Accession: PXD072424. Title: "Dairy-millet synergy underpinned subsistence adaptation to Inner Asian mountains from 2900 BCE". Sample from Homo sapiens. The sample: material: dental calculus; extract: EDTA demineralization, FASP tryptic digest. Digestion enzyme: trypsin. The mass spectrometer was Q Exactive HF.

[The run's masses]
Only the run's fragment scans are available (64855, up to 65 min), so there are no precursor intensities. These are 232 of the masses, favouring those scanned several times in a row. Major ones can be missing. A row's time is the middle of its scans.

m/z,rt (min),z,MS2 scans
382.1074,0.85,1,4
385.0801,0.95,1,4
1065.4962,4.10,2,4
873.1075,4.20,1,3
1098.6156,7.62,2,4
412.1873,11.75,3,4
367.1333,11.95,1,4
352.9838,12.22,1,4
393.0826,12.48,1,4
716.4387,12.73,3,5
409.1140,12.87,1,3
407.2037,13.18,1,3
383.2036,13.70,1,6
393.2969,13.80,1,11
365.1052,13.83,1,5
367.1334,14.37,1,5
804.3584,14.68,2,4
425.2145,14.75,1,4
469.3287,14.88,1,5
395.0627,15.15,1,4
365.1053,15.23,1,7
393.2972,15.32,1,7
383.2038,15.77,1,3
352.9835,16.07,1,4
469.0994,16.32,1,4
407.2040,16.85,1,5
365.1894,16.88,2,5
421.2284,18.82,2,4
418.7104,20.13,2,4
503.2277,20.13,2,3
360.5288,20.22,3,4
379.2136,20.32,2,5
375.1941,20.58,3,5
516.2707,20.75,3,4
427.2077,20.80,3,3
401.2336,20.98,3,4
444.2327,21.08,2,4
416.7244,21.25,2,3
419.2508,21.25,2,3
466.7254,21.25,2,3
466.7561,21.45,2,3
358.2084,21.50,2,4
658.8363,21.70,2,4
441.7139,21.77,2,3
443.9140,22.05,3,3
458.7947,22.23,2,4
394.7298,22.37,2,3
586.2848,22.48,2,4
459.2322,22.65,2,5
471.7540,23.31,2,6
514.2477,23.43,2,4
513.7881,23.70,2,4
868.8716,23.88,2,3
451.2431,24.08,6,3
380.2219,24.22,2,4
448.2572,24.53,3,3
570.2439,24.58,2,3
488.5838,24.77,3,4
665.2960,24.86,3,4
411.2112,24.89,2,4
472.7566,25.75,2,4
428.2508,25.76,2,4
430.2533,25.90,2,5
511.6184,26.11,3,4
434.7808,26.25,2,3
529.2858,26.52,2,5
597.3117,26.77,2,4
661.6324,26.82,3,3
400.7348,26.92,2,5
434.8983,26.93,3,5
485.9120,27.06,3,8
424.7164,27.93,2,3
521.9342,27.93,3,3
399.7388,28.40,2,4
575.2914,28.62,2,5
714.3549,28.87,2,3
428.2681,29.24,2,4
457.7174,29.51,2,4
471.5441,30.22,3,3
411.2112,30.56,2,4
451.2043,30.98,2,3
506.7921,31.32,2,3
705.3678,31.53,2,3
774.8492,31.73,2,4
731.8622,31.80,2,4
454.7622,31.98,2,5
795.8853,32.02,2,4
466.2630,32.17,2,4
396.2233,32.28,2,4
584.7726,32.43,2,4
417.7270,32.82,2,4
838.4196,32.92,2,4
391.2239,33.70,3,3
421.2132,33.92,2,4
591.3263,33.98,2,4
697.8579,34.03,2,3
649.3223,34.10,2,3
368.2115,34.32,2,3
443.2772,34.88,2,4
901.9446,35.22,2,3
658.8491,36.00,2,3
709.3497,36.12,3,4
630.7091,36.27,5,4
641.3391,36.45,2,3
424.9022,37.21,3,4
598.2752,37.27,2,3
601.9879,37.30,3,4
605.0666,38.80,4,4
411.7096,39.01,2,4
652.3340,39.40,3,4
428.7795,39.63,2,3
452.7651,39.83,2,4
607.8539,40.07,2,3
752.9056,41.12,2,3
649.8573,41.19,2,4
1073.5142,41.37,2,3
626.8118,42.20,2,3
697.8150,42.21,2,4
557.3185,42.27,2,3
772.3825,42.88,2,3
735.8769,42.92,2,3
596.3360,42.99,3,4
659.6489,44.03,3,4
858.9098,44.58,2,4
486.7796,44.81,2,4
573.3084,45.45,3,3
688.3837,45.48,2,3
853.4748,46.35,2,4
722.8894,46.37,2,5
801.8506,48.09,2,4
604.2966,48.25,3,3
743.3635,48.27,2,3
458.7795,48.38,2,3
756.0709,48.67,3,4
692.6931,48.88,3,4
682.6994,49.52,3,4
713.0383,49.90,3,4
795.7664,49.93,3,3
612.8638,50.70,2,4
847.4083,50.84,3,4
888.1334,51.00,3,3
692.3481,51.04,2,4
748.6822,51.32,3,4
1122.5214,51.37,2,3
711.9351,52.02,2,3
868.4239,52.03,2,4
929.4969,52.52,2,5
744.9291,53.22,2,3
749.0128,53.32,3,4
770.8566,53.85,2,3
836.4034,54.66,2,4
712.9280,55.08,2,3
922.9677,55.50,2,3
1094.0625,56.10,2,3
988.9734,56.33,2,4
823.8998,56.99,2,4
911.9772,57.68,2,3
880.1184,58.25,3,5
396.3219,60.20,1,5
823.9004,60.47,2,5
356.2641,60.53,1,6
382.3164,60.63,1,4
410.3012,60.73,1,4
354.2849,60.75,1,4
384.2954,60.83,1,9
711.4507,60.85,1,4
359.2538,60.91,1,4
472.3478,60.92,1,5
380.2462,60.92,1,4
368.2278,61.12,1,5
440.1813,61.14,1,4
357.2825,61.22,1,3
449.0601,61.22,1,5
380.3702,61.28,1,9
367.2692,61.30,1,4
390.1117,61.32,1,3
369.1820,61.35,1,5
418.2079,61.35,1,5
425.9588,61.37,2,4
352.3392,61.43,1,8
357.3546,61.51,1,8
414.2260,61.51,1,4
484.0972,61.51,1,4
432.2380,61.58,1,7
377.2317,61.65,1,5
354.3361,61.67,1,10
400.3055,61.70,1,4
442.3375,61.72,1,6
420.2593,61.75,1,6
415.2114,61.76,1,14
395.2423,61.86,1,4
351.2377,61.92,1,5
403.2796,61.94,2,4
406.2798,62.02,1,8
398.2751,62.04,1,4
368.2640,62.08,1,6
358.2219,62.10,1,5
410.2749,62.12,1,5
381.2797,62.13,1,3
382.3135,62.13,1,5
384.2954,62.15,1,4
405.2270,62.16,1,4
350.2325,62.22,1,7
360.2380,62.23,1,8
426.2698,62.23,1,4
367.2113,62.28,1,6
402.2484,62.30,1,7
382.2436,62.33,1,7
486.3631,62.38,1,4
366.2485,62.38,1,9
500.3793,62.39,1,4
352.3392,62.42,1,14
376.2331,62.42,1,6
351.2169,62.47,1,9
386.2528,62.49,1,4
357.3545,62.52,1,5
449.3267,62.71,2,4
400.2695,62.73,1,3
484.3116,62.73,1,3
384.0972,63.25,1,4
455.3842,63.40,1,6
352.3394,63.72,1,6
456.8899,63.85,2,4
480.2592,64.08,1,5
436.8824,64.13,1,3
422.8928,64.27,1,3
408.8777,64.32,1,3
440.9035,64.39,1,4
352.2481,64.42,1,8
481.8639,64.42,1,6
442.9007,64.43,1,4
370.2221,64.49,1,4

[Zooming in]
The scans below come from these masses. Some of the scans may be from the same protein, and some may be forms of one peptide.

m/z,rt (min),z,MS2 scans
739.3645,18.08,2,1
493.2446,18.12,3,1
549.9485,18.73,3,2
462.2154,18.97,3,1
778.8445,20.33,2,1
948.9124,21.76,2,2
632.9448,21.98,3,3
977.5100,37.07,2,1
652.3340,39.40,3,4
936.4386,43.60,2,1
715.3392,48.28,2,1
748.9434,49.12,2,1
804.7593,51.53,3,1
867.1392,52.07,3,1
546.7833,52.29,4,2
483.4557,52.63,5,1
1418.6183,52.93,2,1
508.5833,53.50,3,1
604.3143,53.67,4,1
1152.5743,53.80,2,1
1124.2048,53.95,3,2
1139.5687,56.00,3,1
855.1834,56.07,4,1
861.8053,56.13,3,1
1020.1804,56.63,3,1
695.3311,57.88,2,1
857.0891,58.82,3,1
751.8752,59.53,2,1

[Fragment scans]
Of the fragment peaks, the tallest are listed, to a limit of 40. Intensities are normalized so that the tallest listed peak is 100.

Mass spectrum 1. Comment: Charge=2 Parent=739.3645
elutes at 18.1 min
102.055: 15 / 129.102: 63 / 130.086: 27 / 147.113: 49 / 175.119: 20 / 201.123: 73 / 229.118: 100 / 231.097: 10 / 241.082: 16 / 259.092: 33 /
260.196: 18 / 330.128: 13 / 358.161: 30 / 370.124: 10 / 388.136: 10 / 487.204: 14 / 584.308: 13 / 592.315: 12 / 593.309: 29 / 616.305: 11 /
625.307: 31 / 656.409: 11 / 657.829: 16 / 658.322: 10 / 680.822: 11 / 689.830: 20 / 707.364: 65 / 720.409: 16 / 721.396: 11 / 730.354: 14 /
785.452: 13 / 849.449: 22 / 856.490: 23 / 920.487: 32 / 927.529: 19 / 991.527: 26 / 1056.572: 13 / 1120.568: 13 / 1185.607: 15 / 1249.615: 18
Fragment assignments: y1+ +K at 147.113, y2+ +L at 260.196, y5+ +NM(ox)A at 592.315, y6+ +K at 720.409, y7+ +Q(deam) at 849.449, y8+ +A at 920.487, y9+ +A at 991.527, y10+ +E at 1120.568, y11+ +E at 1249.615, y11++ at 625.307, y12++ +E at 689.830, b2+ +VE at 229.118, b3+ +E at 358.161, b4+ +E at 487.204, y1-H2O+ at 129.102, y1-NH3+ at 130.086, y6-CH4SO+ at 656.409, y7-CH4SO+ at 785.452, y8-CH4SO+ at 856.490, y9-CH4SO+ at 927.529, y10-CH4SO+ at 1056.572, y11-CH4SO+ at 1185.607, y11-CH4SO++ at 593.309, y11-H2O++ at 616.305, y12-CH4SO++ at 657.829, y12-H2O++ at 680.822, a2+ at 201.123, p-CH4SO++ at 707.364, p-H2O++ at 730.354, int EE-CO at 231.097, int EE-H2O at 241.082, int EE at 259.092, int EEA at 330.128, int EEE-H2O at 370.124, int EEE at 388.136, imm(E) at 102.055
Matches:
  VEEEAAQ(deam)KNM(ox)ALK 95%
Protein: Myosin-9 (MYH9, P35579)

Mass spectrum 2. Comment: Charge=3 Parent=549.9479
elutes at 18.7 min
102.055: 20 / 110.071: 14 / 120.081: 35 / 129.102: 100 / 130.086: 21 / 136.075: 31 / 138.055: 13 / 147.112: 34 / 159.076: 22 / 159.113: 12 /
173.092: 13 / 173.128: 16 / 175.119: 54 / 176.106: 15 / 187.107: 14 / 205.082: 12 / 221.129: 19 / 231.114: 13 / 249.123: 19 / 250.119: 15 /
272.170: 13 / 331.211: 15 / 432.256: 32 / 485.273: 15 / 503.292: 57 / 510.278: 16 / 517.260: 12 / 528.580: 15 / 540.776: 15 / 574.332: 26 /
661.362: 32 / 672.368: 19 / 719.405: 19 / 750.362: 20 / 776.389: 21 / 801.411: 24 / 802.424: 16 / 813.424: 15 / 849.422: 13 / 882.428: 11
Fragment assignments: y2+ +GP at 173.092, y7+ at 672.368, y8-H2O+ at 801.411, imm(F) at 120.081, imm(Y) at 136.075
Matches:
  AGAAPYVQAFDSLLAGP 55%
Protein: Adenylyl cyclase-associated protein 1 (CAP1, Q01518), if the peptide is right

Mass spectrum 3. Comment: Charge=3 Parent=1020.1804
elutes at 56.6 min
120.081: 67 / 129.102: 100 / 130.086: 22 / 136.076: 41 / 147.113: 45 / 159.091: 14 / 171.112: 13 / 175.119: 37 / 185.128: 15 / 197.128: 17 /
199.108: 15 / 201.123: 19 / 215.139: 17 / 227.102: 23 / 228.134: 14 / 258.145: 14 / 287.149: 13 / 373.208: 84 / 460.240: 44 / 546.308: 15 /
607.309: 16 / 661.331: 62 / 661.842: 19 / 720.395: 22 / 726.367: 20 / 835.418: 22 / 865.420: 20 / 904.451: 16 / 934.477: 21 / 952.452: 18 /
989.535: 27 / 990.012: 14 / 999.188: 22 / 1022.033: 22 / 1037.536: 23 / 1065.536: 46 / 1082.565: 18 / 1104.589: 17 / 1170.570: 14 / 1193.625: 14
Fragment assignments: y1+ +K at 147.113, y3+ +PE at 373.208, y4+ +S at 460.240, y5+ +F at 607.309, y6+ +L at 720.395, y7+ +D at 835.418, y10+ +GLV at 1104.589, b4+ at 546.308, b5+ +D at 661.331, b7+ +GF at 865.420, b8+ +S at 952.452, b9+ +L at 1065.536, b10+ +K at 1193.625, b11++ +E at 661.842, b12++ +Q(deam) at 726.367, b15++ +LQD at 904.451, y1-H2O+ at 129.102, y1-NH3+ at 130.086, y2-H2O+ at 258.145, b2-NH3+ at 287.149, a9+ at 1037.536, int GL at 171.112, int PE-CO at 199.108, int SL at 201.123, int PE at 227.102, imm(F) at 120.081
Matches:
  FRIEDGFSLKEQ(deam)LQDM(ox)GLVDLFSPEK 70%
  FRIEDGFSLKEQLQDM(ox)GLVDLFSPEK isolated at M+1 20%
  FRIEDGFSLKEQLQ(deam)DM(ox)GLVDLFSPEK 10%
Protein: Antithrombin-III (SERPINC1, P01008)

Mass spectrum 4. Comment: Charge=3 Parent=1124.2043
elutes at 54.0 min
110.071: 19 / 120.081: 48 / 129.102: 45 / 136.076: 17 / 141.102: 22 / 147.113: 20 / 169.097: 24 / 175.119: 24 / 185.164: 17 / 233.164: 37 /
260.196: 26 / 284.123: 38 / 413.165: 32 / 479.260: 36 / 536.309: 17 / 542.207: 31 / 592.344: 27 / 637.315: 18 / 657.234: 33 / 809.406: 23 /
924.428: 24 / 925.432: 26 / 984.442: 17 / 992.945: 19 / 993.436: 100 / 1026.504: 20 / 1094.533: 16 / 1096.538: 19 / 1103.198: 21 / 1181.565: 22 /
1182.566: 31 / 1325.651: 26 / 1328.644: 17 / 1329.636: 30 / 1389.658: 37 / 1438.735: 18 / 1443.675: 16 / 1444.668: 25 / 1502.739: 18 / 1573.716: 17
Fragment assignments: y1+ +R at 175.119, y5+ at 637.315, y8+ +EFI at 1026.504, y11+ +SFE at 1389.658, y12+ +L at 1502.739, b4+ at 479.260, b5+ +I at 592.344, b9+ at 1096.538, y11-CH4SO+ at 1325.651, y12-CH4SO+ at 1438.735, a2+ at 185.164, imm(H) at 110.071, imm(F) at 120.081
Matches:
  VIEHIM(ox)EDLDTNADKQLSFEEFIM(ox)LMAR 50%
  VIEHIM(ox)EDLDTNADKQLSFEEFIMLM(ox)AR 40%
Localization is not certain.
Protein: Protein S100-A9 (S100A9, P06702)

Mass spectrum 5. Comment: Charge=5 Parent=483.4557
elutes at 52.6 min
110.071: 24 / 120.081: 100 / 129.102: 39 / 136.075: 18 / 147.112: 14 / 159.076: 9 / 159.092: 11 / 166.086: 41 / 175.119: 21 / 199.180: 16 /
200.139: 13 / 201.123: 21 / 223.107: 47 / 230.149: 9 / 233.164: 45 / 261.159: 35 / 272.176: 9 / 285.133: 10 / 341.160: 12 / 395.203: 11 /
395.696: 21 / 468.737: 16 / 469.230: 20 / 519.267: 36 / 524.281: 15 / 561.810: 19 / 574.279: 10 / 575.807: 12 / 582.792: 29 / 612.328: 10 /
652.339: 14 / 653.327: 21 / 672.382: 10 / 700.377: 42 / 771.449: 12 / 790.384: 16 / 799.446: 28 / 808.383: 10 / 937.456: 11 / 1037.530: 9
Fragment assignments: y1+ +R at 175.119, y4+ +YSV at 524.281, y5+ +Q(deam) at 653.327, y6+ +H at 790.384, y6++ at 395.696, y7+ +F at 937.456, y7++ at 469.230, y9++ +NI at 582.792, b2+ +TK at 230.149, b9+ at 1037.530, b9++ at 519.267, b10++ +I at 575.807, y9-NH3++ at 574.279, int IF-CO at 233.164, int IF at 261.159, int FH at 285.133, imm(H) at 110.071, imm(F) at 120.081, imm(Y) at 136.075
Matches:
  TKLEEHLEGIVNIFHQ(deam)YSVR 90%
Protein: Protein S100-A12 (S100A12, P80511)

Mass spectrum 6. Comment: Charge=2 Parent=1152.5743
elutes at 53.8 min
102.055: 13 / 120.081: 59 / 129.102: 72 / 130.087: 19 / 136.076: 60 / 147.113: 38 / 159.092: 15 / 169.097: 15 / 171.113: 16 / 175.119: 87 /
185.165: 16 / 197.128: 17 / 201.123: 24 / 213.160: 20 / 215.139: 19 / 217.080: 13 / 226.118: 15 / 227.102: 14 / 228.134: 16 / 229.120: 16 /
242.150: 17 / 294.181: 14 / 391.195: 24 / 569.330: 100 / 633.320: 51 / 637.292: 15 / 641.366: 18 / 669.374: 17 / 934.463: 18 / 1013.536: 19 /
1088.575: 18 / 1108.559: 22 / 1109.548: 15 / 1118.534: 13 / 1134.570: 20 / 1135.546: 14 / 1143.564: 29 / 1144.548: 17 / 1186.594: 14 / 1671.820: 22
Fragment assignments: y1+ +R at 175.119, y3+ +SE at 391.195, y5+ +LE at 633.320, y9+ at 1118.534, b5+ at 641.366, b10+ at 1186.594, b14+ at 1671.820, p-H2O++ at 1143.564, imm(E) at 102.055
Matches:
  IRELESQ(deam)ISELQEDLESER 55%
  IRELESQISELQEDLESER isolated at M+1 15%
Either deamidation, or the instrument picked a heavier isotope.
Protein: Myosin-9 (MYH9, P35579), if the peptide is right

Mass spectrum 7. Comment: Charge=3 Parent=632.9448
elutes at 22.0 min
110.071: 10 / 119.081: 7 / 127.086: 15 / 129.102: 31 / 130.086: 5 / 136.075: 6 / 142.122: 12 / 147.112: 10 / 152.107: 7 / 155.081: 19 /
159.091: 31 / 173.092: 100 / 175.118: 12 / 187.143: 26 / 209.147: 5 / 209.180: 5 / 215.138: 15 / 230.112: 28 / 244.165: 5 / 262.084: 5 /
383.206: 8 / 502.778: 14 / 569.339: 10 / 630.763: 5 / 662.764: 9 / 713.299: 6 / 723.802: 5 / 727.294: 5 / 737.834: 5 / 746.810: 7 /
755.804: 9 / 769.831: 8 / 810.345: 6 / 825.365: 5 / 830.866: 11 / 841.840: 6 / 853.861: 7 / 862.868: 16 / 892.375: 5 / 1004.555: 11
Fragment assignments: y2+ +PG at 173.092, y3+ +G at 230.112, y13++ at 713.299, y15++ +WA at 841.840, y16++ +T at 892.375, b2+ +LT at 215.138, b13++ at 769.831, b15++ +EG at 862.868, y2-H2O+ at 155.081, b3-H2O+ at 383.206, b14-H2O++ at 825.365, b15-H2O++ at 853.861, a2+ at 187.143, imm(H) at 110.071, imm(W) at 159.091
Matches:
  LTWASHEKM(ox)HEGDEGPG 90%
Protein: Protein S100-A9 (S100A9, P06702)

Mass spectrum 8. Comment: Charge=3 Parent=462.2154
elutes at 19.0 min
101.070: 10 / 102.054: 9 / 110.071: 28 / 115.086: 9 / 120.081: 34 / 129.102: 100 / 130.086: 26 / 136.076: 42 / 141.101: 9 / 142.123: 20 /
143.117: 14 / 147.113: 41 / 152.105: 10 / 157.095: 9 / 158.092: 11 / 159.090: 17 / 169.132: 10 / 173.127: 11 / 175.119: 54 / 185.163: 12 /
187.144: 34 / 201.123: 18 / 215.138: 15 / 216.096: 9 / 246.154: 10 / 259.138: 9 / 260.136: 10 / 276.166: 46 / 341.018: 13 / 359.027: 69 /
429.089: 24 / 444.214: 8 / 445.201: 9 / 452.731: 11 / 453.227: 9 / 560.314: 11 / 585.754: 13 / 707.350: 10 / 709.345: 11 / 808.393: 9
Fragment assignments: none made
Matches: no confident match

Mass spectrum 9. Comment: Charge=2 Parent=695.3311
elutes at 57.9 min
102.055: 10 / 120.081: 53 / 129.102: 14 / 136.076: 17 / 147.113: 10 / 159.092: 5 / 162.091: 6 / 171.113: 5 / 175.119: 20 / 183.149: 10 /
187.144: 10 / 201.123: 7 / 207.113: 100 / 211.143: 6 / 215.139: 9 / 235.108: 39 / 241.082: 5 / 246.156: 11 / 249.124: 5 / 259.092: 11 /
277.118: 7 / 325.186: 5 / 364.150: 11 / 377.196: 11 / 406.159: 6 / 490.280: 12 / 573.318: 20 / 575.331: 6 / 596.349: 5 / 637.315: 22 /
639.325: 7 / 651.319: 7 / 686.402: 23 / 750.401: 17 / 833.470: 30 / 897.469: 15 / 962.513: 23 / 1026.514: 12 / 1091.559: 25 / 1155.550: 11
Fragment assignments: y1+ +R at 175.119, y2+ +A at 246.156, y3+ +M at 377.196, y4+ +L at 490.280, y5+ +M(ox) at 637.315, y6+ +I at 750.401, y7+ +F at 897.469, y8+ +E at 1026.514, y9+ +E at 1155.550, b2+ +SF at 235.108, b3+ +E at 364.150, y5-CH4SO+ at 573.318, y6-CH4SO+ at 686.402, y7-CH4SO+ at 833.470, y8-CH4SO+ at 962.513, y9-CH4SO+ at 1091.559, a2+ at 207.113, int EE-H2O at 241.082, int FE-CO at 249.124, int EE at 259.092, int FE at 277.118, int FEE at 406.159, imm(E) at 102.055, imm(F) at 120.081
Matches:
  SFEEFIM(ox)LMAR 99%
Protein: Protein S100-A9 (S100A9, P06702)

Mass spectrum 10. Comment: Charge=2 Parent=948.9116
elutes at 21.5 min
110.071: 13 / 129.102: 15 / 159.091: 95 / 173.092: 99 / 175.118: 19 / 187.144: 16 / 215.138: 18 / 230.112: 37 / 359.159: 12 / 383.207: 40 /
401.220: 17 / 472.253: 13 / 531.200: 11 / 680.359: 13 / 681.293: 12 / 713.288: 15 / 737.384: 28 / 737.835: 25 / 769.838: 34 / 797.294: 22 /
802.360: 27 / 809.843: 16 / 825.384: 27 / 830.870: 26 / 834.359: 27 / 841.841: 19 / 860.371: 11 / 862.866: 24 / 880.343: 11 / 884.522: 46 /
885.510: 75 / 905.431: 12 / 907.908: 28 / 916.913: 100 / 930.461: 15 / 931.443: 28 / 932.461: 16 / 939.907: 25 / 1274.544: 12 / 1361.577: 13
Same neutral mass as scan 7, in a different charge state. Shared peaks include scan 7's b2+, b13++, b15++, y2+, y3+, y13++ and y15++.
Fragment assignments: y2+ +PG at 173.092, y3+ +G at 230.112, y4+ +E at 359.159, y6+ +GD at 531.200, y8+ +HE at 797.294, y13++ at 713.288, y15++ +WA at 841.841, b2+ +LT at 215.138, b3+ +W at 401.220, b4+ +A at 472.253, b7+ +SHE at 825.384, b13++ at 769.838, b14++ +E at 834.359, b15++ +G at 862.866, y9-CH4SO+ at 880.343, y15-CH4SO++ at 809.843, b3-H2O+ at 383.207, a2+ at 187.144, p-CH4SO++ at 916.913, p-H2O++ at 939.907, imm(H) at 110.071, imm(W) at 159.091
Matches:
  LTWASHEKM(ox)HEGDEGPG 99%
Protein: Protein S100-A9 (S100A9, P06702)

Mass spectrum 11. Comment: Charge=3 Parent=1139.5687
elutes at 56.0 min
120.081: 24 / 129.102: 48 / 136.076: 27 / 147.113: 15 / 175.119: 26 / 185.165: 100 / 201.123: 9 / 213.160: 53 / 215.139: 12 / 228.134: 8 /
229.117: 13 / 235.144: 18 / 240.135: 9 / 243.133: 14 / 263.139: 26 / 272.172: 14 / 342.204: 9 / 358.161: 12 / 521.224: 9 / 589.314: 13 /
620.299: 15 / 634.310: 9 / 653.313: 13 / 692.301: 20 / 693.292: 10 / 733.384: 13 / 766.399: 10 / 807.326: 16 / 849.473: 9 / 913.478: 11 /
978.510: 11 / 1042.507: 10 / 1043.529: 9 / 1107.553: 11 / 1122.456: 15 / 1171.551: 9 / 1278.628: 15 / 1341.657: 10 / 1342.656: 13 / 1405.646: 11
Fragment assignments: y1+ +K at 147.113, y6+ at 692.301, y7+ +N(deam) at 807.326, y9+ +WE at 1122.456, y22++ at 1278.628, y23++ +K at 1342.656, b2+ +VY at 263.139, b5+ +VEE at 620.299, b6+ +L at 733.384, y1-H2O+ at 129.102, a2+ at 235.144, int VEE at 358.161, int YVEE at 521.224, imm(Y) at 136.076
Matches:
  VYVEELKPTPEGDLEILLQKWEN(deam)GEC(cam)AQK 85%
Protein: Beta-lactoglobulin (LGB, P02754, Bos taurus), a common contaminant

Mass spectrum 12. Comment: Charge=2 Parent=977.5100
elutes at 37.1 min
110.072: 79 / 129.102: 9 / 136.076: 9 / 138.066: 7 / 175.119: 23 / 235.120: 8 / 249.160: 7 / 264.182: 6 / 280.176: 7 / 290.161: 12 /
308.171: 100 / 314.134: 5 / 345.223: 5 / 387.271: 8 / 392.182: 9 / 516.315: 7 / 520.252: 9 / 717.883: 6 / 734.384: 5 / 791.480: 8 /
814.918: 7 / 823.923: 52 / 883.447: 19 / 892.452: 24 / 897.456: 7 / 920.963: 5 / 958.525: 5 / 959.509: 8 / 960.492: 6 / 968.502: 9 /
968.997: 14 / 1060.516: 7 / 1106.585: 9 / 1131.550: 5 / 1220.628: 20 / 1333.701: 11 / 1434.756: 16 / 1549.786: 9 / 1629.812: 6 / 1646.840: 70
Fragment assignments: y1+ +R at 175.119, y3+ +LV at 387.271, y4+ +E at 516.315, y6+ +FK at 791.480, y9+ +Q(deam)GE at 1106.585, y10+ +N at 1220.628, y11+ +L at 1333.701, y12+ +T at 1434.756, y12++ at 717.883, y13+ +D at 1549.786, y14+ +P at 1646.840, y14++ at 823.923, y15++ +H at 892.452, y16++ +G at 920.963, b3+ +LGH at 308.171, b5+ +PD at 520.252, b7+ +TL at 734.384, y14-NH3+ at 1629.812, y14-H2O++ at 814.918, y15-H2O++ at 883.447, b3-H2O+ at 290.161, a3+ at 280.176, p-H2O++ at 968.502, p-NH3++ at 968.997, int HP at 235.120, int PDT at 314.134, imm(H) at 110.072
Matches:
  LGHPDTLNQ(deam)GEFKELVR 95%
Protein: Protein S100-A9 (S100A9, P06702)

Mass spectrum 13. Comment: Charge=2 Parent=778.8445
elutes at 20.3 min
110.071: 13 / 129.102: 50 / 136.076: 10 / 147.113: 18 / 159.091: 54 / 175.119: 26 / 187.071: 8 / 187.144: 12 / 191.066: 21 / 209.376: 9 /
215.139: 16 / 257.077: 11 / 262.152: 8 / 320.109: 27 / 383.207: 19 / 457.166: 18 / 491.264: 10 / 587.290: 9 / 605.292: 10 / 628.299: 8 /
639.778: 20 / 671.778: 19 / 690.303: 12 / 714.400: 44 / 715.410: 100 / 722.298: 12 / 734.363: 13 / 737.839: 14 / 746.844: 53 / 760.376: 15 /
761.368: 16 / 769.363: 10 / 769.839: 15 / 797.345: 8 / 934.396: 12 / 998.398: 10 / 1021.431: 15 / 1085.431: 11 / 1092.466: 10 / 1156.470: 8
Compared with scan 10, this peptide measures about 340.13 Da lighter. Shared peaks include scan 10's b2+. Moved by the same mass, divided by the ion's charge: scan 10's y6+ to 191.066 (y2+ here), y8+ to 457.166 (y4+ here), y15++ to 671.778 (y11++ here).
Fragment assignments: y2+ +GD at 191.066, y3+ +E at 320.109, y4+ +H at 457.166, y8+ at 998.398, y9+ +S at 1085.431, y10+ +A at 1156.470, y11++ +W at 671.778, y12++ +T at 722.298, b2+ +LT at 215.139, y7-CH4SO+ at 797.345, y8-CH4SO+ at 934.396, y9-CH4SO+ at 1021.431, y10-CH4SO+ at 1092.466, y11-CH4SO++ at 639.778, y12-CH4SO++ at 690.303, b3-H2O+ at 383.207, a2+ at 187.144, p-CH4SO++ at 746.844, p-H2O++ at 769.839, imm(H) at 110.071, imm(W) at 159.091
Matches:
  LTWASHEKM(ox)HEGD 99%
Protein: Protein S100-A9 (S100A9, P06702)

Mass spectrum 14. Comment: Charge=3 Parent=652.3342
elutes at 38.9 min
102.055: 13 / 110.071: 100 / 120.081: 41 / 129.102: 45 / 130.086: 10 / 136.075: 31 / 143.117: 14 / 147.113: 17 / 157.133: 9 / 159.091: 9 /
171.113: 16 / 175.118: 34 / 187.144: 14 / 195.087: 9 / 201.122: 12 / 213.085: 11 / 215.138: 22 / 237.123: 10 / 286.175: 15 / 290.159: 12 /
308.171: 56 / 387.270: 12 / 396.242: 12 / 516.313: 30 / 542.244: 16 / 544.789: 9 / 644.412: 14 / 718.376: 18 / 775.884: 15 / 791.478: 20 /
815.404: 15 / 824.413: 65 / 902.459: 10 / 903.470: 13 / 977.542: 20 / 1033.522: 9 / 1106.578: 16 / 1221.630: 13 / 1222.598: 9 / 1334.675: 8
Compared with scan 12, this peptide measures about 0.98 Da heavier. Shared peaks include scan 12's b3+, y1+, y3+, y4+, y6+ and y9+. Moved by the same mass, divided by the ion's charge: scan 12's y10+ to 1221.630, y11+ to 1334.675, y12++ to 718.376, y14++ to 824.413.
Fragment assignments: y1+ +R at 175.118, y3+ +LV at 387.270, y4+ +E at 516.313, y5+ +K at 644.412, y6+ +F at 791.478, y6++ at 396.242, y8+ +GE at 977.542, y9+ +Q(deam) at 1106.578, y10+ +N(deam) at 1221.630, y11+ +L at 1334.675, y12++ +T at 718.376, y13++ +D at 775.884, y14++ +P at 824.413, b2+ +LG at 171.113, b3+ +H at 308.171, y9-H2O++ at 544.789, y14-H2O++ at 815.404, b3-H2O+ at 290.159, a2+ at 143.117, int TL-CO at 187.144, int GH at 195.087, int PD at 213.085, int TL at 215.138, int PDTLN(deam) at 542.244, imm(E) at 102.055, imm(H) at 110.071, imm(F) at 120.081
Matches:
  LGHPDTLN(deam)Q(deam)GEFKELVR 95%
Protein: Protein S100-A9 (S100A9, P06702)

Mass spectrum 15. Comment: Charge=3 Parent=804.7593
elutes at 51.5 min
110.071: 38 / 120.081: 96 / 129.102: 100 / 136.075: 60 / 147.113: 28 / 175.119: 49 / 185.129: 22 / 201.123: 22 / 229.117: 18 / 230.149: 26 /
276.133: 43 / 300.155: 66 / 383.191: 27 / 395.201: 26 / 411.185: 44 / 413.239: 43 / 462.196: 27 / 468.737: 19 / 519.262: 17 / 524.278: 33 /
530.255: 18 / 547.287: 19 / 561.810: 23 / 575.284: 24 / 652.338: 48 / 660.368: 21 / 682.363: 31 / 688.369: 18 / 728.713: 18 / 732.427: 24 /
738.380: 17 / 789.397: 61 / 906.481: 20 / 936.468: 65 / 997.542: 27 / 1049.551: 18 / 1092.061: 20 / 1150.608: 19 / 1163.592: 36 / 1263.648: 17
Compared with scan 5, this peptide measures about 0.99 Da lighter. Recurring here: scan 5's b2+, b9++, y1+ and y4+. Moved by the same mass, divided by the ion's charge: that scan's y5+ to 652.338, y6+ to 789.397, y6++ to 395.201, y7+ to 936.468, y7++ to 468.737.
Fragment assignments: y1+ +R at 175.119, y4+ +YSV at 524.278, y5+ +Q at 652.338, y6+ +H at 789.397, y6++ at 395.201, y7+ +F at 936.468, y7++ at 468.737, y8+ +I at 1049.551, y9+ +N at 1163.592, y11++ +IV at 688.369, y15++ at 906.481, y18++ +LEE at 1092.061, b2+ +TK at 230.149, b6+ at 738.380, b9++ +LEG at 519.262, b10+ +I at 1150.608, b12++ +VN at 682.363, int LEG at 300.155, int LEGI at 413.239, imm(H) at 110.071, imm(F) at 120.081, imm(Y) at 136.075
Matches:
  TKLEEHLEGIVNIFHQYSVR 99%
Protein: Protein S100-A12 (S100A12, P80511)

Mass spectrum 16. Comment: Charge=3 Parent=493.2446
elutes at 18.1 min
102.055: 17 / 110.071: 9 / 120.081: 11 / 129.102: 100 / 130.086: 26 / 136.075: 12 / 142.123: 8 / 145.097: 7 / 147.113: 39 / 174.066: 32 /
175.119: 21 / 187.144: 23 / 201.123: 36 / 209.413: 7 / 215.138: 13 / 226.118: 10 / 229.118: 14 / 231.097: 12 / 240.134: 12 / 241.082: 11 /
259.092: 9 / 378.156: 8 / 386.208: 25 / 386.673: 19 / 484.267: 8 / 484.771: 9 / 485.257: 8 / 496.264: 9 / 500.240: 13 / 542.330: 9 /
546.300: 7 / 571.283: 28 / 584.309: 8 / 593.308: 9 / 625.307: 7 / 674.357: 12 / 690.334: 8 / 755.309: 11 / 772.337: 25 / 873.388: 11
Fragment assignments: y1+ +K at 147.113, y9++ at 496.264, y11++ +EE at 625.307, b2+ +VE at 229.118, y1-H2O+ at 129.102, y1-NH3+ at 130.086, y11-CH4SO++ at 593.308, a2+ at 201.123, imm(E) at 102.055
Matches:
  VEEEAAQKN(deam)M(ox)ALK 45%
  VEEEAAQ(deam)KNM(ox)ALK 30%
Localization is not certain.
Protein: Myosin-9 (MYH9, P35579), if the peptide is right

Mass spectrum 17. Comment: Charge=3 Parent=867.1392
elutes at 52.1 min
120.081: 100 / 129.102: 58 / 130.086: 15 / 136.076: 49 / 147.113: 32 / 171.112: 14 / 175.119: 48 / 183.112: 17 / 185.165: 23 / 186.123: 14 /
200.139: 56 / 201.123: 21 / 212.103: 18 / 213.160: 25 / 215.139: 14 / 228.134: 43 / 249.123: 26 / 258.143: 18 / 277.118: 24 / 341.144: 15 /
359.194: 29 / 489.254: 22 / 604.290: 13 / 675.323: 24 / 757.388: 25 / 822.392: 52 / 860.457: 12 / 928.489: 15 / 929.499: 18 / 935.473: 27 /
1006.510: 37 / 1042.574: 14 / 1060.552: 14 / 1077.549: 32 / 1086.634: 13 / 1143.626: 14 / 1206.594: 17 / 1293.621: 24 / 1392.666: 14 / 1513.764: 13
Fragment assignments: y1+ +K at 147.113, y9+ at 1060.552, y13+ at 1513.764, y13++ at 757.388, b2+ +GK at 186.123, b8+ at 860.457, b10+ +LL at 1086.634, y1-H2O+ at 129.102, y1-NH3+ at 130.086, y2-H2O+ at 258.143, y8-NH3+ at 928.489, y8-NH3+ 13C at 929.499
Matches:
  GKDLSM(ox)IVLLPNEIDGLQ(deam)KLEEK 50%
Protein: Serpin B3 (SERPINB3, P29508) (or a close relative), if the peptide is right

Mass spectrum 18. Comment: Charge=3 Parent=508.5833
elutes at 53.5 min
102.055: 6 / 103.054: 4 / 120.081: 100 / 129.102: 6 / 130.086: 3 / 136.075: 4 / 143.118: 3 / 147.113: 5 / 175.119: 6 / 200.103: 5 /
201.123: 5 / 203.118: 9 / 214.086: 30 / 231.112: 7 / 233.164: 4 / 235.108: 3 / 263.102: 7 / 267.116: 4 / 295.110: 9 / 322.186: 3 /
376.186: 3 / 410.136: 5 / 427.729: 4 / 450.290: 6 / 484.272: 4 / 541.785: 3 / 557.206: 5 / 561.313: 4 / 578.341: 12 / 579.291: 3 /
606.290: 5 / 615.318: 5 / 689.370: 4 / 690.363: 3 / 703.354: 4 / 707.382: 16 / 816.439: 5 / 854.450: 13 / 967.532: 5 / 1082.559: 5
Fragment assignments: y1+ +K at 147.113, y4+ +QFR at 578.341, y5+ +Q(deam) at 707.382, y6+ +F at 854.450, y6++ at 427.729, y7+ +L at 967.532, y7++ at 484.272, y8+ +D at 1082.559, y8++ at 541.785, y9++ +F at 615.318, b2+ +FM(ox) at 295.110, b4+ +FD at 557.206, y1-H2O+ at 129.102, y1-NH3+ at 130.086, y4-NH3+ at 561.313, y5-NH3+ at 690.363, b2-CH4SO+ at 231.112, b5-CH4SO+ at 606.290, a2+ at 267.116, int FD-CO at 235.108, int FD at 263.102, int FDL at 376.186, int M(ox)FD at 410.136, imm(F) at 120.081
Matches:
  FM(ox)FDLFQ(deam)QFRK 98%
Protein: Serpin B3 (SERPINB3, P29508) (or a close relative)

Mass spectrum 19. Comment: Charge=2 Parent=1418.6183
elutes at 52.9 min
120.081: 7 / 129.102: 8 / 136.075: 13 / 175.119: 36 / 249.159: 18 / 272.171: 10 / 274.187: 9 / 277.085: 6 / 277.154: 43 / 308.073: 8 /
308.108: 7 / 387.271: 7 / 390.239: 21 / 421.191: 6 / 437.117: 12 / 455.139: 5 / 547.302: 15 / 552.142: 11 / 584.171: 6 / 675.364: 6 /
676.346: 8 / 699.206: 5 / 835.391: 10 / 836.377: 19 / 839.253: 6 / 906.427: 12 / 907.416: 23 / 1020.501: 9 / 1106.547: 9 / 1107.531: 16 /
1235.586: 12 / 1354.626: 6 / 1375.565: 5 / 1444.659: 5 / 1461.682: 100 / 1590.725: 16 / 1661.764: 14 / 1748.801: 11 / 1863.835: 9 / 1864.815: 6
Fragment assignments: y1+ +R at 175.119, y2+ +V at 274.187, y3+ +L at 387.271, y4+ +C(cam) at 547.302, y5+ +Q(deam) at 676.346, y6+ +C(cam) at 836.377, y7+ +A at 907.416, y8+ +L at 1020.501, y9+ +S at 1107.531, y10+ +Q at 1235.586, y12+ +PE at 1461.682, y13+ +E at 1590.725, y14+ +A at 1661.764, y15+ +S at 1748.801, y16+ +N(deam) at 1863.835, b2+ +YL at 277.154, b3+ +L at 390.239, b11+ at 1375.565, y12-NH3+ at 1444.659, a2+ at 249.159, int M(ox)E at 277.085, int C(cam)M(ox) at 308.073, int FC(cam) at 308.108, int LFC(cam) at 421.191, int C(cam)M(ox)E at 437.117, int FC(cam)M(ox) at 455.139, int C(cam)M(ox)EN(deam) at 552.142, imm(F) at 120.081, imm(Y) at 136.075
Matches:
  YLLFC(cam)M(ox)EN(deam)SAEPEQSLAC(cam)Q(deam)C(cam)LVR 95%
Protein: Beta-lactoglobulin (LGB, P02754, Bos taurus), a common contaminant

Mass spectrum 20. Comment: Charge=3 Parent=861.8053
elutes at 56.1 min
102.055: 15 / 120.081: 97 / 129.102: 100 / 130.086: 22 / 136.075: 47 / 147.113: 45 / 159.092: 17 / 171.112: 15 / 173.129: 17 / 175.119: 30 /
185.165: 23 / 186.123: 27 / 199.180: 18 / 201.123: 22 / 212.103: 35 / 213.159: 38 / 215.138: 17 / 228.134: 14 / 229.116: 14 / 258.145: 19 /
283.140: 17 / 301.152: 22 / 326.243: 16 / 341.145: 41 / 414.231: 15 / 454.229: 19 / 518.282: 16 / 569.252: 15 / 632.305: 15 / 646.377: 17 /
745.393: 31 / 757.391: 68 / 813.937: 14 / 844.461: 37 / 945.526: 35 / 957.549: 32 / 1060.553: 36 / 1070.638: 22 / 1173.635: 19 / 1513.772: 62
Fragment assignments: y1+ +K at 147.113, y4+ +LEE at 518.282, y5+ +K at 646.377, y8+ +GLQ(deam) at 945.526, y9+ +D at 1060.553, y10+ +I at 1173.635, y13+ +PNE at 1513.772, y13++ at 757.391, y14++ +L at 813.937, b2+ +GK at 186.123, b3+ +D at 301.152, b4+ +L at 414.231, b6+ +SM at 632.305, b7+ +I at 745.393, b8+ +V at 844.461, b9+ +L at 957.549, b10+ +L at 1070.638, y1-H2O+ at 129.102, y1-NH3+ at 130.086, y2-H2O+ at 258.145, b3-H2O+ at 283.140, int GL at 171.112, int LS-CO at 173.129, int IV-CO at 185.165, int LS at 201.123, int PN at 212.103, int IV at 213.159, int DL at 229.116, int IVL at 326.243, int PNE at 341.145, int LPNE at 454.229, imm(E) at 102.055
Matches:
  GKDLSMIVLLPNEIDGLQ(deam)KLEEK 95%
Protein: Serpin B3 (SERPINB3, P29508) (or a close relative)

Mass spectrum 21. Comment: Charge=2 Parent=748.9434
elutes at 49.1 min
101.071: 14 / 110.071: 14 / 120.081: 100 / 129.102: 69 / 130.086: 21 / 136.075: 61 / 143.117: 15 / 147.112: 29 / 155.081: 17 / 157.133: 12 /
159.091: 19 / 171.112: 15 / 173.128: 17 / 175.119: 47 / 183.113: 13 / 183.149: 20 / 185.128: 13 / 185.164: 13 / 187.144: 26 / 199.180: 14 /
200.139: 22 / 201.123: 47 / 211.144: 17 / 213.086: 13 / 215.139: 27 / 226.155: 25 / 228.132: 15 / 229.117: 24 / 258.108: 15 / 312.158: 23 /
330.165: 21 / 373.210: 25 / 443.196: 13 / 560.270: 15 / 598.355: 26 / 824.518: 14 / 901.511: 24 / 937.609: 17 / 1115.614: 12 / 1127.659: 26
Fragment assignments: y1+ +K at 147.112, y3+ +PE at 373.210, y5+ +PK at 598.355, y7+ +IL at 824.518, y8+ +L at 937.609, b2+ +DI at 229.117, b3+ +T at 330.165, b5+ +MV at 560.270, y1-H2O+ at 129.102, y1-NH3+ at 130.086, b3-H2O+ at 312.158, b4-H2O+ at 443.196, a2+ at 201.123
Matches:
  DITMVLILPKPEK 99%
Protein: Antithrombin-III (SERPINC1, P01008)

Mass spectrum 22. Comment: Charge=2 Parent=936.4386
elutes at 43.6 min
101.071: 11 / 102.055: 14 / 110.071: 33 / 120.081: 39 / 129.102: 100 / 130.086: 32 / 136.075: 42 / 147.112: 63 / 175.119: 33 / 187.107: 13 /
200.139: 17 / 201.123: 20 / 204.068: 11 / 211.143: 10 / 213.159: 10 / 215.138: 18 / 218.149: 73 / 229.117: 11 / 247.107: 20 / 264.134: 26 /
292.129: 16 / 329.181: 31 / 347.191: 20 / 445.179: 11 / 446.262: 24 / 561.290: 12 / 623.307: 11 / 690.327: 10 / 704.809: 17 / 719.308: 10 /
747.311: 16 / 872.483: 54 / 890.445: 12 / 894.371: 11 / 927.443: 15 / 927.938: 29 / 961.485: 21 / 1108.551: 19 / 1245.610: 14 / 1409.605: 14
Fragment assignments: y1+ +K at 147.112, y2+ +A at 218.149, y3+ +Q(deam) at 347.191, y4+ +V at 446.262, y5+ +D at 561.290, y6+ +E at 690.327, y8+ +SL at 890.445, y9+ +A at 961.485, y10+ +F at 1108.551, y11+ +H at 1245.610, y11++ at 623.307, b2+ +QY at 292.129, y1-H2O+ at 129.102, y1-NH3+ at 130.086, y2-H2O+ at 200.139, y2-NH3+ at 201.123, y3-H2O+ at 329.181, b6-NH3+ at 747.311, b7-NH3+ at 894.371, b12-NH3+ at 1409.605, b12-H2O++ at 704.809, a1+ at 101.071, a2+ at 264.134, p-H2O++ at 927.443, p-NH3++ at 927.938, int VQ(deam) at 229.117, imm(E) at 102.055, imm(H) at 110.071, imm(F) at 120.081, imm(Y) at 136.075
Matches:
  QYTSFHFASLEDVQ(deam)AK 99%
Protein: Serpin B3 (SERPINB3, P29508)

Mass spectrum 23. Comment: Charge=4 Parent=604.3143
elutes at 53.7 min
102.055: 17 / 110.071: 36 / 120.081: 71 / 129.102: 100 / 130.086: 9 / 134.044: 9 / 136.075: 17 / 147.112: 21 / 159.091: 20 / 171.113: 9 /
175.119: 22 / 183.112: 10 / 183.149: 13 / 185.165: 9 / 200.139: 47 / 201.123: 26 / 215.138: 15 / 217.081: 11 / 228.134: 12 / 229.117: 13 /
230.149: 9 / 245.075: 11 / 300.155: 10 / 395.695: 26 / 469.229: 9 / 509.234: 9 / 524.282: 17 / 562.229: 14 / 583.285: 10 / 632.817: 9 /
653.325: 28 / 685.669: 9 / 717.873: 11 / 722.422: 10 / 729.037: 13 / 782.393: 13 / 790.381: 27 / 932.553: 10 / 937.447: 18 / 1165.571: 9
Relative to scan 5, the neutral mass is about 0.99 Da heavier. Shared peaks include that scan's b2+, y1+, y4+, y5+, y6+, y6++, y7+ and y7++. Moved by the same mass, divided by the ion's charge: scan 5's y9++ to 583.285.
Fragment assignments: y1+ +R at 175.119, y4+ +YSV at 524.282, y5+ +Q(deam) at 653.325, y6+ +H at 790.381, y6++ at 395.695, y7+ +F at 937.447, y7++ at 469.229, y9+ +N(deam)I at 1165.571, y9++ at 583.285, y10++ +V at 632.817, y12++ +GI at 717.873, y13++ +E at 782.393, y18+++ at 729.037, b2+ +TK at 230.149, int GI at 171.113, int N(deam)I-CO at 201.123, int N(deam)I at 229.117, int LEG at 300.155, int LEEH at 509.234, imm(E) at 102.055, imm(H) at 110.071, imm(F) at 120.081, imm(Y) at 136.075
Matches:
  TKLEEHLEGIVN(deam)IFHQ(deam)YSVR 95%
Protein: Protein S100-A12 (S100A12, P80511)

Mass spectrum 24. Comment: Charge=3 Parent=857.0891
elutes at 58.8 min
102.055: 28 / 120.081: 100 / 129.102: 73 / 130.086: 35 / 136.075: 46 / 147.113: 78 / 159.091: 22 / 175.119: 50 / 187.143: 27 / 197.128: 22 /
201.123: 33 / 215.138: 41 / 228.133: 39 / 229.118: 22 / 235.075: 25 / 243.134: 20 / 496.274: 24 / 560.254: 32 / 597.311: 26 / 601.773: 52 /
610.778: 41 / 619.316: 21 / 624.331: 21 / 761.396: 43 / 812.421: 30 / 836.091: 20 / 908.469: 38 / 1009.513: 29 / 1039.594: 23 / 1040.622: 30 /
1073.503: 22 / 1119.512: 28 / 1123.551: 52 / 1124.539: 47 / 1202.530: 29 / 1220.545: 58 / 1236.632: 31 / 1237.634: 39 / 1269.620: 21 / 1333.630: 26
Fragment assignments: y1+ +K at 147.113, y4+ +YSV at 496.274, y5+ +Q at 624.331, y6+ +H at 761.396, y7+ +F at 908.469, y8+ +T at 1009.513, y9+ +N at 1123.551, y10+ +I at 1236.632, b2+ +M(ox)S at 235.075, b9+ at 1119.512, b9++ at 560.254, b10+ +T at 1220.545, b10++ at 610.778, b11+ +I at 1333.630, y1-H2O+ at 129.102, y1-NH3+ at 130.086, b10-H2O+ at 1202.530, b10-H2O++ at 601.773, int TI-CO at 187.143, int TI-H2O at 197.128, int N(deam)I-CO at 201.123, int TI at 215.138, int IN at 228.133, int N(deam)I at 229.118, int Q(deam)L at 243.134, imm(E) at 102.055, imm(F) at 120.081, imm(Y) at 136.075, y10+ 13C at 1237.634
Matches:
  M(ox)SQ(deam)LERN(deam)IETIINTFHQYSVK 90%
Protein: Protein S100-A9 (S100A9, P06702)

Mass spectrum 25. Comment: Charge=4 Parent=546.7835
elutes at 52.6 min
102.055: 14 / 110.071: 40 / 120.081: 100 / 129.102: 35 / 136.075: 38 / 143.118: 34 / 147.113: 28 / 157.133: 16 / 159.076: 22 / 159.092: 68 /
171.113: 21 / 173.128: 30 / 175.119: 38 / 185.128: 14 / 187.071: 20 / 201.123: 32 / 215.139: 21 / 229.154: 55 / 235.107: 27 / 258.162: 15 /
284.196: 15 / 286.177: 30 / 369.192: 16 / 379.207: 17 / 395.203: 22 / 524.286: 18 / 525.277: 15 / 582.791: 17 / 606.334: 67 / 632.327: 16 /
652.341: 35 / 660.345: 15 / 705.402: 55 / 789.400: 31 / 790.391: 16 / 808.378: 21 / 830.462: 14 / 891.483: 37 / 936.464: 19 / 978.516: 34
Compared with scan 5, this peptide measures about 229.14 Da lighter. The peaks in common include that scan's y1+, y4+ and y9++. Moved by the same mass: that scan's b9+ to 808.378 (b7+ here).
Fragment assignments: y1+ +R at 175.119, y4+ +YSV at 524.286, y5+ +Q at 652.341, y6+ +H at 789.400, y6++ at 395.203, y7+ +F at 936.464, y8++ +I at 525.277, y9++ +N(deam) at 582.791, y10++ +V at 632.327, b7+ at 808.378, a2+ at 215.139, imm(E) at 102.055, imm(H) at 110.071, imm(F) at 120.081, imm(Y) at 136.075
Matches:
  LEEHLEGIVN(deam)IFHQYSVR 98%
Protein: Protein S100-A12 (S100A12, P80511)

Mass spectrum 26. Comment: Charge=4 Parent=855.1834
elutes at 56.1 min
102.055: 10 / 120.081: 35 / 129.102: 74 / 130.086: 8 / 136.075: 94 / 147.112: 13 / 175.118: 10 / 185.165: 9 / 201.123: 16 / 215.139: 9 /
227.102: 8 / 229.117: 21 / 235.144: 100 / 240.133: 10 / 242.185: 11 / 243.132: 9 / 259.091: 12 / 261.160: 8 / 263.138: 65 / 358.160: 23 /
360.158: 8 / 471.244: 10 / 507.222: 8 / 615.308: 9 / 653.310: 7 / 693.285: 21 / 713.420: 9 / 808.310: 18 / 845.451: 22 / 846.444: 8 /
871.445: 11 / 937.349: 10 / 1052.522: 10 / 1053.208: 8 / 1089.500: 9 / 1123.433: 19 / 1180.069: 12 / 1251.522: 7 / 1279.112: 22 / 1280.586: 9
Compared with scan 11, the neutral mass is about 1.02 Da heavier. Shared peaks include scan 11's b2+ and y1+. Shifted by that mass, divided by the ion's charge: scan 11's y22++ to 1279.112.
Fragment assignments: y1+ +K at 147.112, y4+ +C(cam)AQ(deam) at 507.222, y6+ +GE at 693.285, y7+ +N(deam) at 808.310, y8+ +E at 937.349, y9+ +W at 1123.433, y10+ +K at 1251.522, y20++ at 1180.069, y22++ +PT at 1279.112, y27+++ at 1052.522, b2+ +VY at 263.138, y1-H2O+ at 129.102, y1-NH3+ at 130.086, b8-NH3++ at 471.244, a2+ at 235.144, int VE-CO at 201.123, int EL-CO at 215.139, int PE at 227.102, int VE at 229.117, int LK at 242.185, int EL at 243.132, int EE at 259.091, int VEE at 358.160, imm(E) at 102.055, imm(Y) at 136.075
Matches:
  VYVEELKPTPEGDLEILLQKWEN(deam)GEC(cam)AQ(deam)K 90%
Protein: Beta-lactoglobulin (LGB, P02754, Bos taurus), a common contaminant

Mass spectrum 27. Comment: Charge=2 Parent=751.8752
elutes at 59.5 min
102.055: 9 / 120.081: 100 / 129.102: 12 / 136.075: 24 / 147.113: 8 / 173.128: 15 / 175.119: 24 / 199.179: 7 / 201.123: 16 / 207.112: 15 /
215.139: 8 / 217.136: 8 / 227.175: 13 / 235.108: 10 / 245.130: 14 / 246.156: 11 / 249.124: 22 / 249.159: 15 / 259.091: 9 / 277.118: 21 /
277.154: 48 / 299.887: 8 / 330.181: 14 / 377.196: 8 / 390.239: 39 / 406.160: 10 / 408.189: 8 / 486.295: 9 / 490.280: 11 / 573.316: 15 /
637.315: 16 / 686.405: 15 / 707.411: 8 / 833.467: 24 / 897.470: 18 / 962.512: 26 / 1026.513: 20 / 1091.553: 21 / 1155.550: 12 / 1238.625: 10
Against scan 9, the neutral mass is about 113.09 Da heavier. Recurring here: scan 9's y1+, y2+, y3+, y4+, y5+, y7+, y8+ and y9+.
Fragment assignments: y1+ +R at 175.119, y2+ +A at 246.156, y3+ +M at 377.196, y4+ +L at 490.280, y5+ +M(ox) at 637.315, y7+ +FI at 897.470, y8+ +E at 1026.513, y9+ +E at 1155.550, b2+ +LS at 201.123, y5-CH4SO+ at 573.316, y6-CH4SO+ at 686.405, y7-CH4SO+ at 833.467, y8-CH4SO+ at 962.512, y9-CH4SO+ at 1091.553, y10-CH4SO+ at 1238.625, b3-H2O+ at 330.181, a2+ at 173.128, int FEE at 406.160, imm(E) at 102.055, imm(F) at 120.081
Matches:
  LSFEEFIM(ox)LMAR 99%
Protein: Protein S100-A9 (S100A9, P06702)

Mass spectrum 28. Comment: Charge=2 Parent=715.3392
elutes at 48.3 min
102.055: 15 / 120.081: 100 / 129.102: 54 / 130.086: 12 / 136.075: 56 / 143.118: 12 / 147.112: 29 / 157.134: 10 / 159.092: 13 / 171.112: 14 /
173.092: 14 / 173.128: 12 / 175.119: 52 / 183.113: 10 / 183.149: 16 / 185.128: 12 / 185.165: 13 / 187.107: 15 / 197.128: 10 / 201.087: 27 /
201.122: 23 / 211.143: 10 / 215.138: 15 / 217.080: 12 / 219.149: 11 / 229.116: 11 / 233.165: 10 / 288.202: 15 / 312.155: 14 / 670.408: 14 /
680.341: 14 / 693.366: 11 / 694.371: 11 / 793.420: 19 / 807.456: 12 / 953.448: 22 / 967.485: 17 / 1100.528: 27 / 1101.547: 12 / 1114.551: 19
Fragment assignments: y1+ +R at 175.119, y5+ at 680.341, y6+ +I at 793.420, y7+ +C(cam) at 953.448, y8+ +F at 1100.528, b2+ +ES at 217.080, b3-H2O+ at 312.155, a1+ at 102.055, int SI-CO at 173.128, int SI-H2O at 183.113, int SI at 201.122, imm(F) at 120.081, imm(Y) at 136.075
Matches:
  ESIFC(cam)IQ(deam)YNVR 75%
  ESIFC(cam)IQYN(deam)VR 20%
Localization is not certain.
Protein: Myosin-1 (MYH1, P12882)

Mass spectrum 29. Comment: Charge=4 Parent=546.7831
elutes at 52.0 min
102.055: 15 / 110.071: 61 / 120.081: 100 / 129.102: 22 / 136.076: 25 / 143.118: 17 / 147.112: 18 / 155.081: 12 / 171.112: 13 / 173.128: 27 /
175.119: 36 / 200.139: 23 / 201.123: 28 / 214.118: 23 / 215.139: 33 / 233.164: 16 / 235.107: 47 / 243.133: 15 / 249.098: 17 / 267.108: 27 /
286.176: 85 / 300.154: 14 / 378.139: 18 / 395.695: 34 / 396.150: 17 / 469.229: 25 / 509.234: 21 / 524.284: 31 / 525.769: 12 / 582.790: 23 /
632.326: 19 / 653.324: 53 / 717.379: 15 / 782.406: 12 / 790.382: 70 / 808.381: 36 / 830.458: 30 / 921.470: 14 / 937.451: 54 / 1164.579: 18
The same precursor as scan 25. A modification may sit on another residue here, which would move the fragments between the two sites. Recurring here: that scan's b7+, y1+, y4+, y9++ and y10++.
Fragment assignments: y1+ +R at 175.119, y4+ +YSV at 524.284, y5+ +Q(deam) at 653.324, y6+ +H at 790.382, y6++ at 395.695, y7+ +F at 937.451, y7++ at 469.229, y8++ +I at 525.769, y9+ +N at 1164.579, y9++ at 582.790, y10++ +V at 632.326, y12++ +GI at 717.379, b2+ +LE at 243.133, b4+ +EH at 509.234, b7+ +LEG at 808.381, b8+ +I at 921.470, a2+ at 215.139, int GI-CO at 143.118, int GI at 171.112, int VN at 214.118, int EH-H2O at 249.098, int EH at 267.108, int LEG at 300.154, int EEH-H2O at 378.139, int EEH at 396.150, imm(E) at 102.055, imm(H) at 110.071, imm(F) at 120.081, imm(Y) at 136.076
Matches:
  LEEHLEGIVNIFHQ(deam)YSVR 99%
Protein: Protein S100-A12 (S100A12, P80511)

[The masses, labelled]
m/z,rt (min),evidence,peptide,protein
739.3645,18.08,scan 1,VEEEAAQ(deam)KNM(ox)ALK,MYH9
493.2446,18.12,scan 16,VEEEAAQKN(deam)M(ox)ALK (only a guess),"MYH9, if the peptide is right"
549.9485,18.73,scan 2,AGAAPYVQAFDSLLAGP (uncertain),"CAP1, if the peptide is right"
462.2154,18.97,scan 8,unknown,-
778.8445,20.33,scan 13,LTWASHEKM(ox)HEGD,S100A9
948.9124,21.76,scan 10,LTWASHEKM(ox)HEGDEGPG,S100A9
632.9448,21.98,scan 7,LTWASHEKM(ox)HEGDEGPG,S100A9
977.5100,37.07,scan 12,LGHPDTLNQ(deam)GEFKELVR,S100A9
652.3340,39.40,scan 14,LGHPDTLN(deam)Q(deam)GEFKELVR,S100A9
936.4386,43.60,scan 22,QYTSFHFASLEDVQ(deam)AK,SERPINB3
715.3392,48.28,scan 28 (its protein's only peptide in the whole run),ESIFC(cam)IQ(deam)YNVR (site uncertain),MYH1 (rests on one peptide)
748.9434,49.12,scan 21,DITMVLILPKPEK,SERPINC1
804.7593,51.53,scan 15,TKLEEHLEGIVNIFHQYSVR,S100A12
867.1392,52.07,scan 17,GKDLSM(ox)IVLLPNEIDGLQ(deam)KLEEK (uncertain),"SERPINB3 (or a close relative), if the peptide is right"
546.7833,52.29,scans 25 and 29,LEEHLEGIVNIFHQ(deam)YSVR,S100A12
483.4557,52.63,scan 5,TKLEEHLEGIVNIFHQ(deam)YSVR,S100A12
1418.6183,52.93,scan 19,YLLFC(cam)M(ox)EN(deam)SAEPEQSLAC(cam)Q(deam)C(cam)LVR,"LGB of Bos taurus, a contaminant"
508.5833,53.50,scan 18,FM(ox)FDLFQ(deam)QFRK,SERPINB3 (or a close relative)
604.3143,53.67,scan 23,TKLEEHLEGIVN(deam)IFHQ(deam)YSVR,S100A12
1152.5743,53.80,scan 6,IRELESQ(deam)ISELQEDLESER (uncertain),"MYH9, if the peptide is right"
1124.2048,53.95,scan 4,VIEHIM(ox)EDLDTNADKQLSFEEFIM(ox)LMAR (site uncertain),S100A9
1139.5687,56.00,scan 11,VYVEELKPTPEGDLEILLQKWEN(deam)GEC(cam)AQK,"LGB of Bos taurus, a contaminant"
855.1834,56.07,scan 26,VYVEELKPTPEGDLEILLQKWEN(deam)GEC(cam)AQ(deam)K,"LGB of Bos taurus, a contaminant"
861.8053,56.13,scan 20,GKDLSMIVLLPNEIDGLQ(deam)KLEEK,SERPINB3 (or a close relative)
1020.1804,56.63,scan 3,FRIEDGFSLKEQ(deam)LQDM(ox)GLVDLFSPEK (modification uncertain),SERPINC1
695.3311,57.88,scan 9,SFEEFIM(ox)LMAR,S100A9
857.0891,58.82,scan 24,M(ox)SQ(deam)LERN(deam)IETIINTFHQYSVK,S100A9
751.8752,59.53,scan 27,LSFEEFIM(ox)LMAR,S100A9

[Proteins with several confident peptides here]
- Scans 3 and 21: 2 peptides of Antithrombin-III (SERPINC1, P01008). These scans cover residues 310-322 and 355-380 of its 464 residues.
- Scans 4, 7, 9, 10, 12, 13, 14, 24 and 27: 7 peptides of Protein S100-A9 (S100A9, P06702). These scans cover residues 5-42 and 58-102 of its 114 residues.
- Scans 5, 15, 23, 25 and 29: 2 peptides of Protein S100-A12 (S100A12, P80511). These scans cover residues 2-21 of its 92 residues.
- Scans 11, 19 and 26: 2 peptides of Beta-lactoglobulin (LGB, P02754, Bos taurus), a common contaminant. These scans cover residues 57-85 and 118-140 of its 178 residues.
- Scans 18, 20 and 22: 3 peptides of Serpin B3 (SERPINB3, P29508). These scans cover residues 11-21, 215-230 and 238-260 of its 390 residues. 2 of the peptides could also come from a close relative. Scan 17 may belong here too.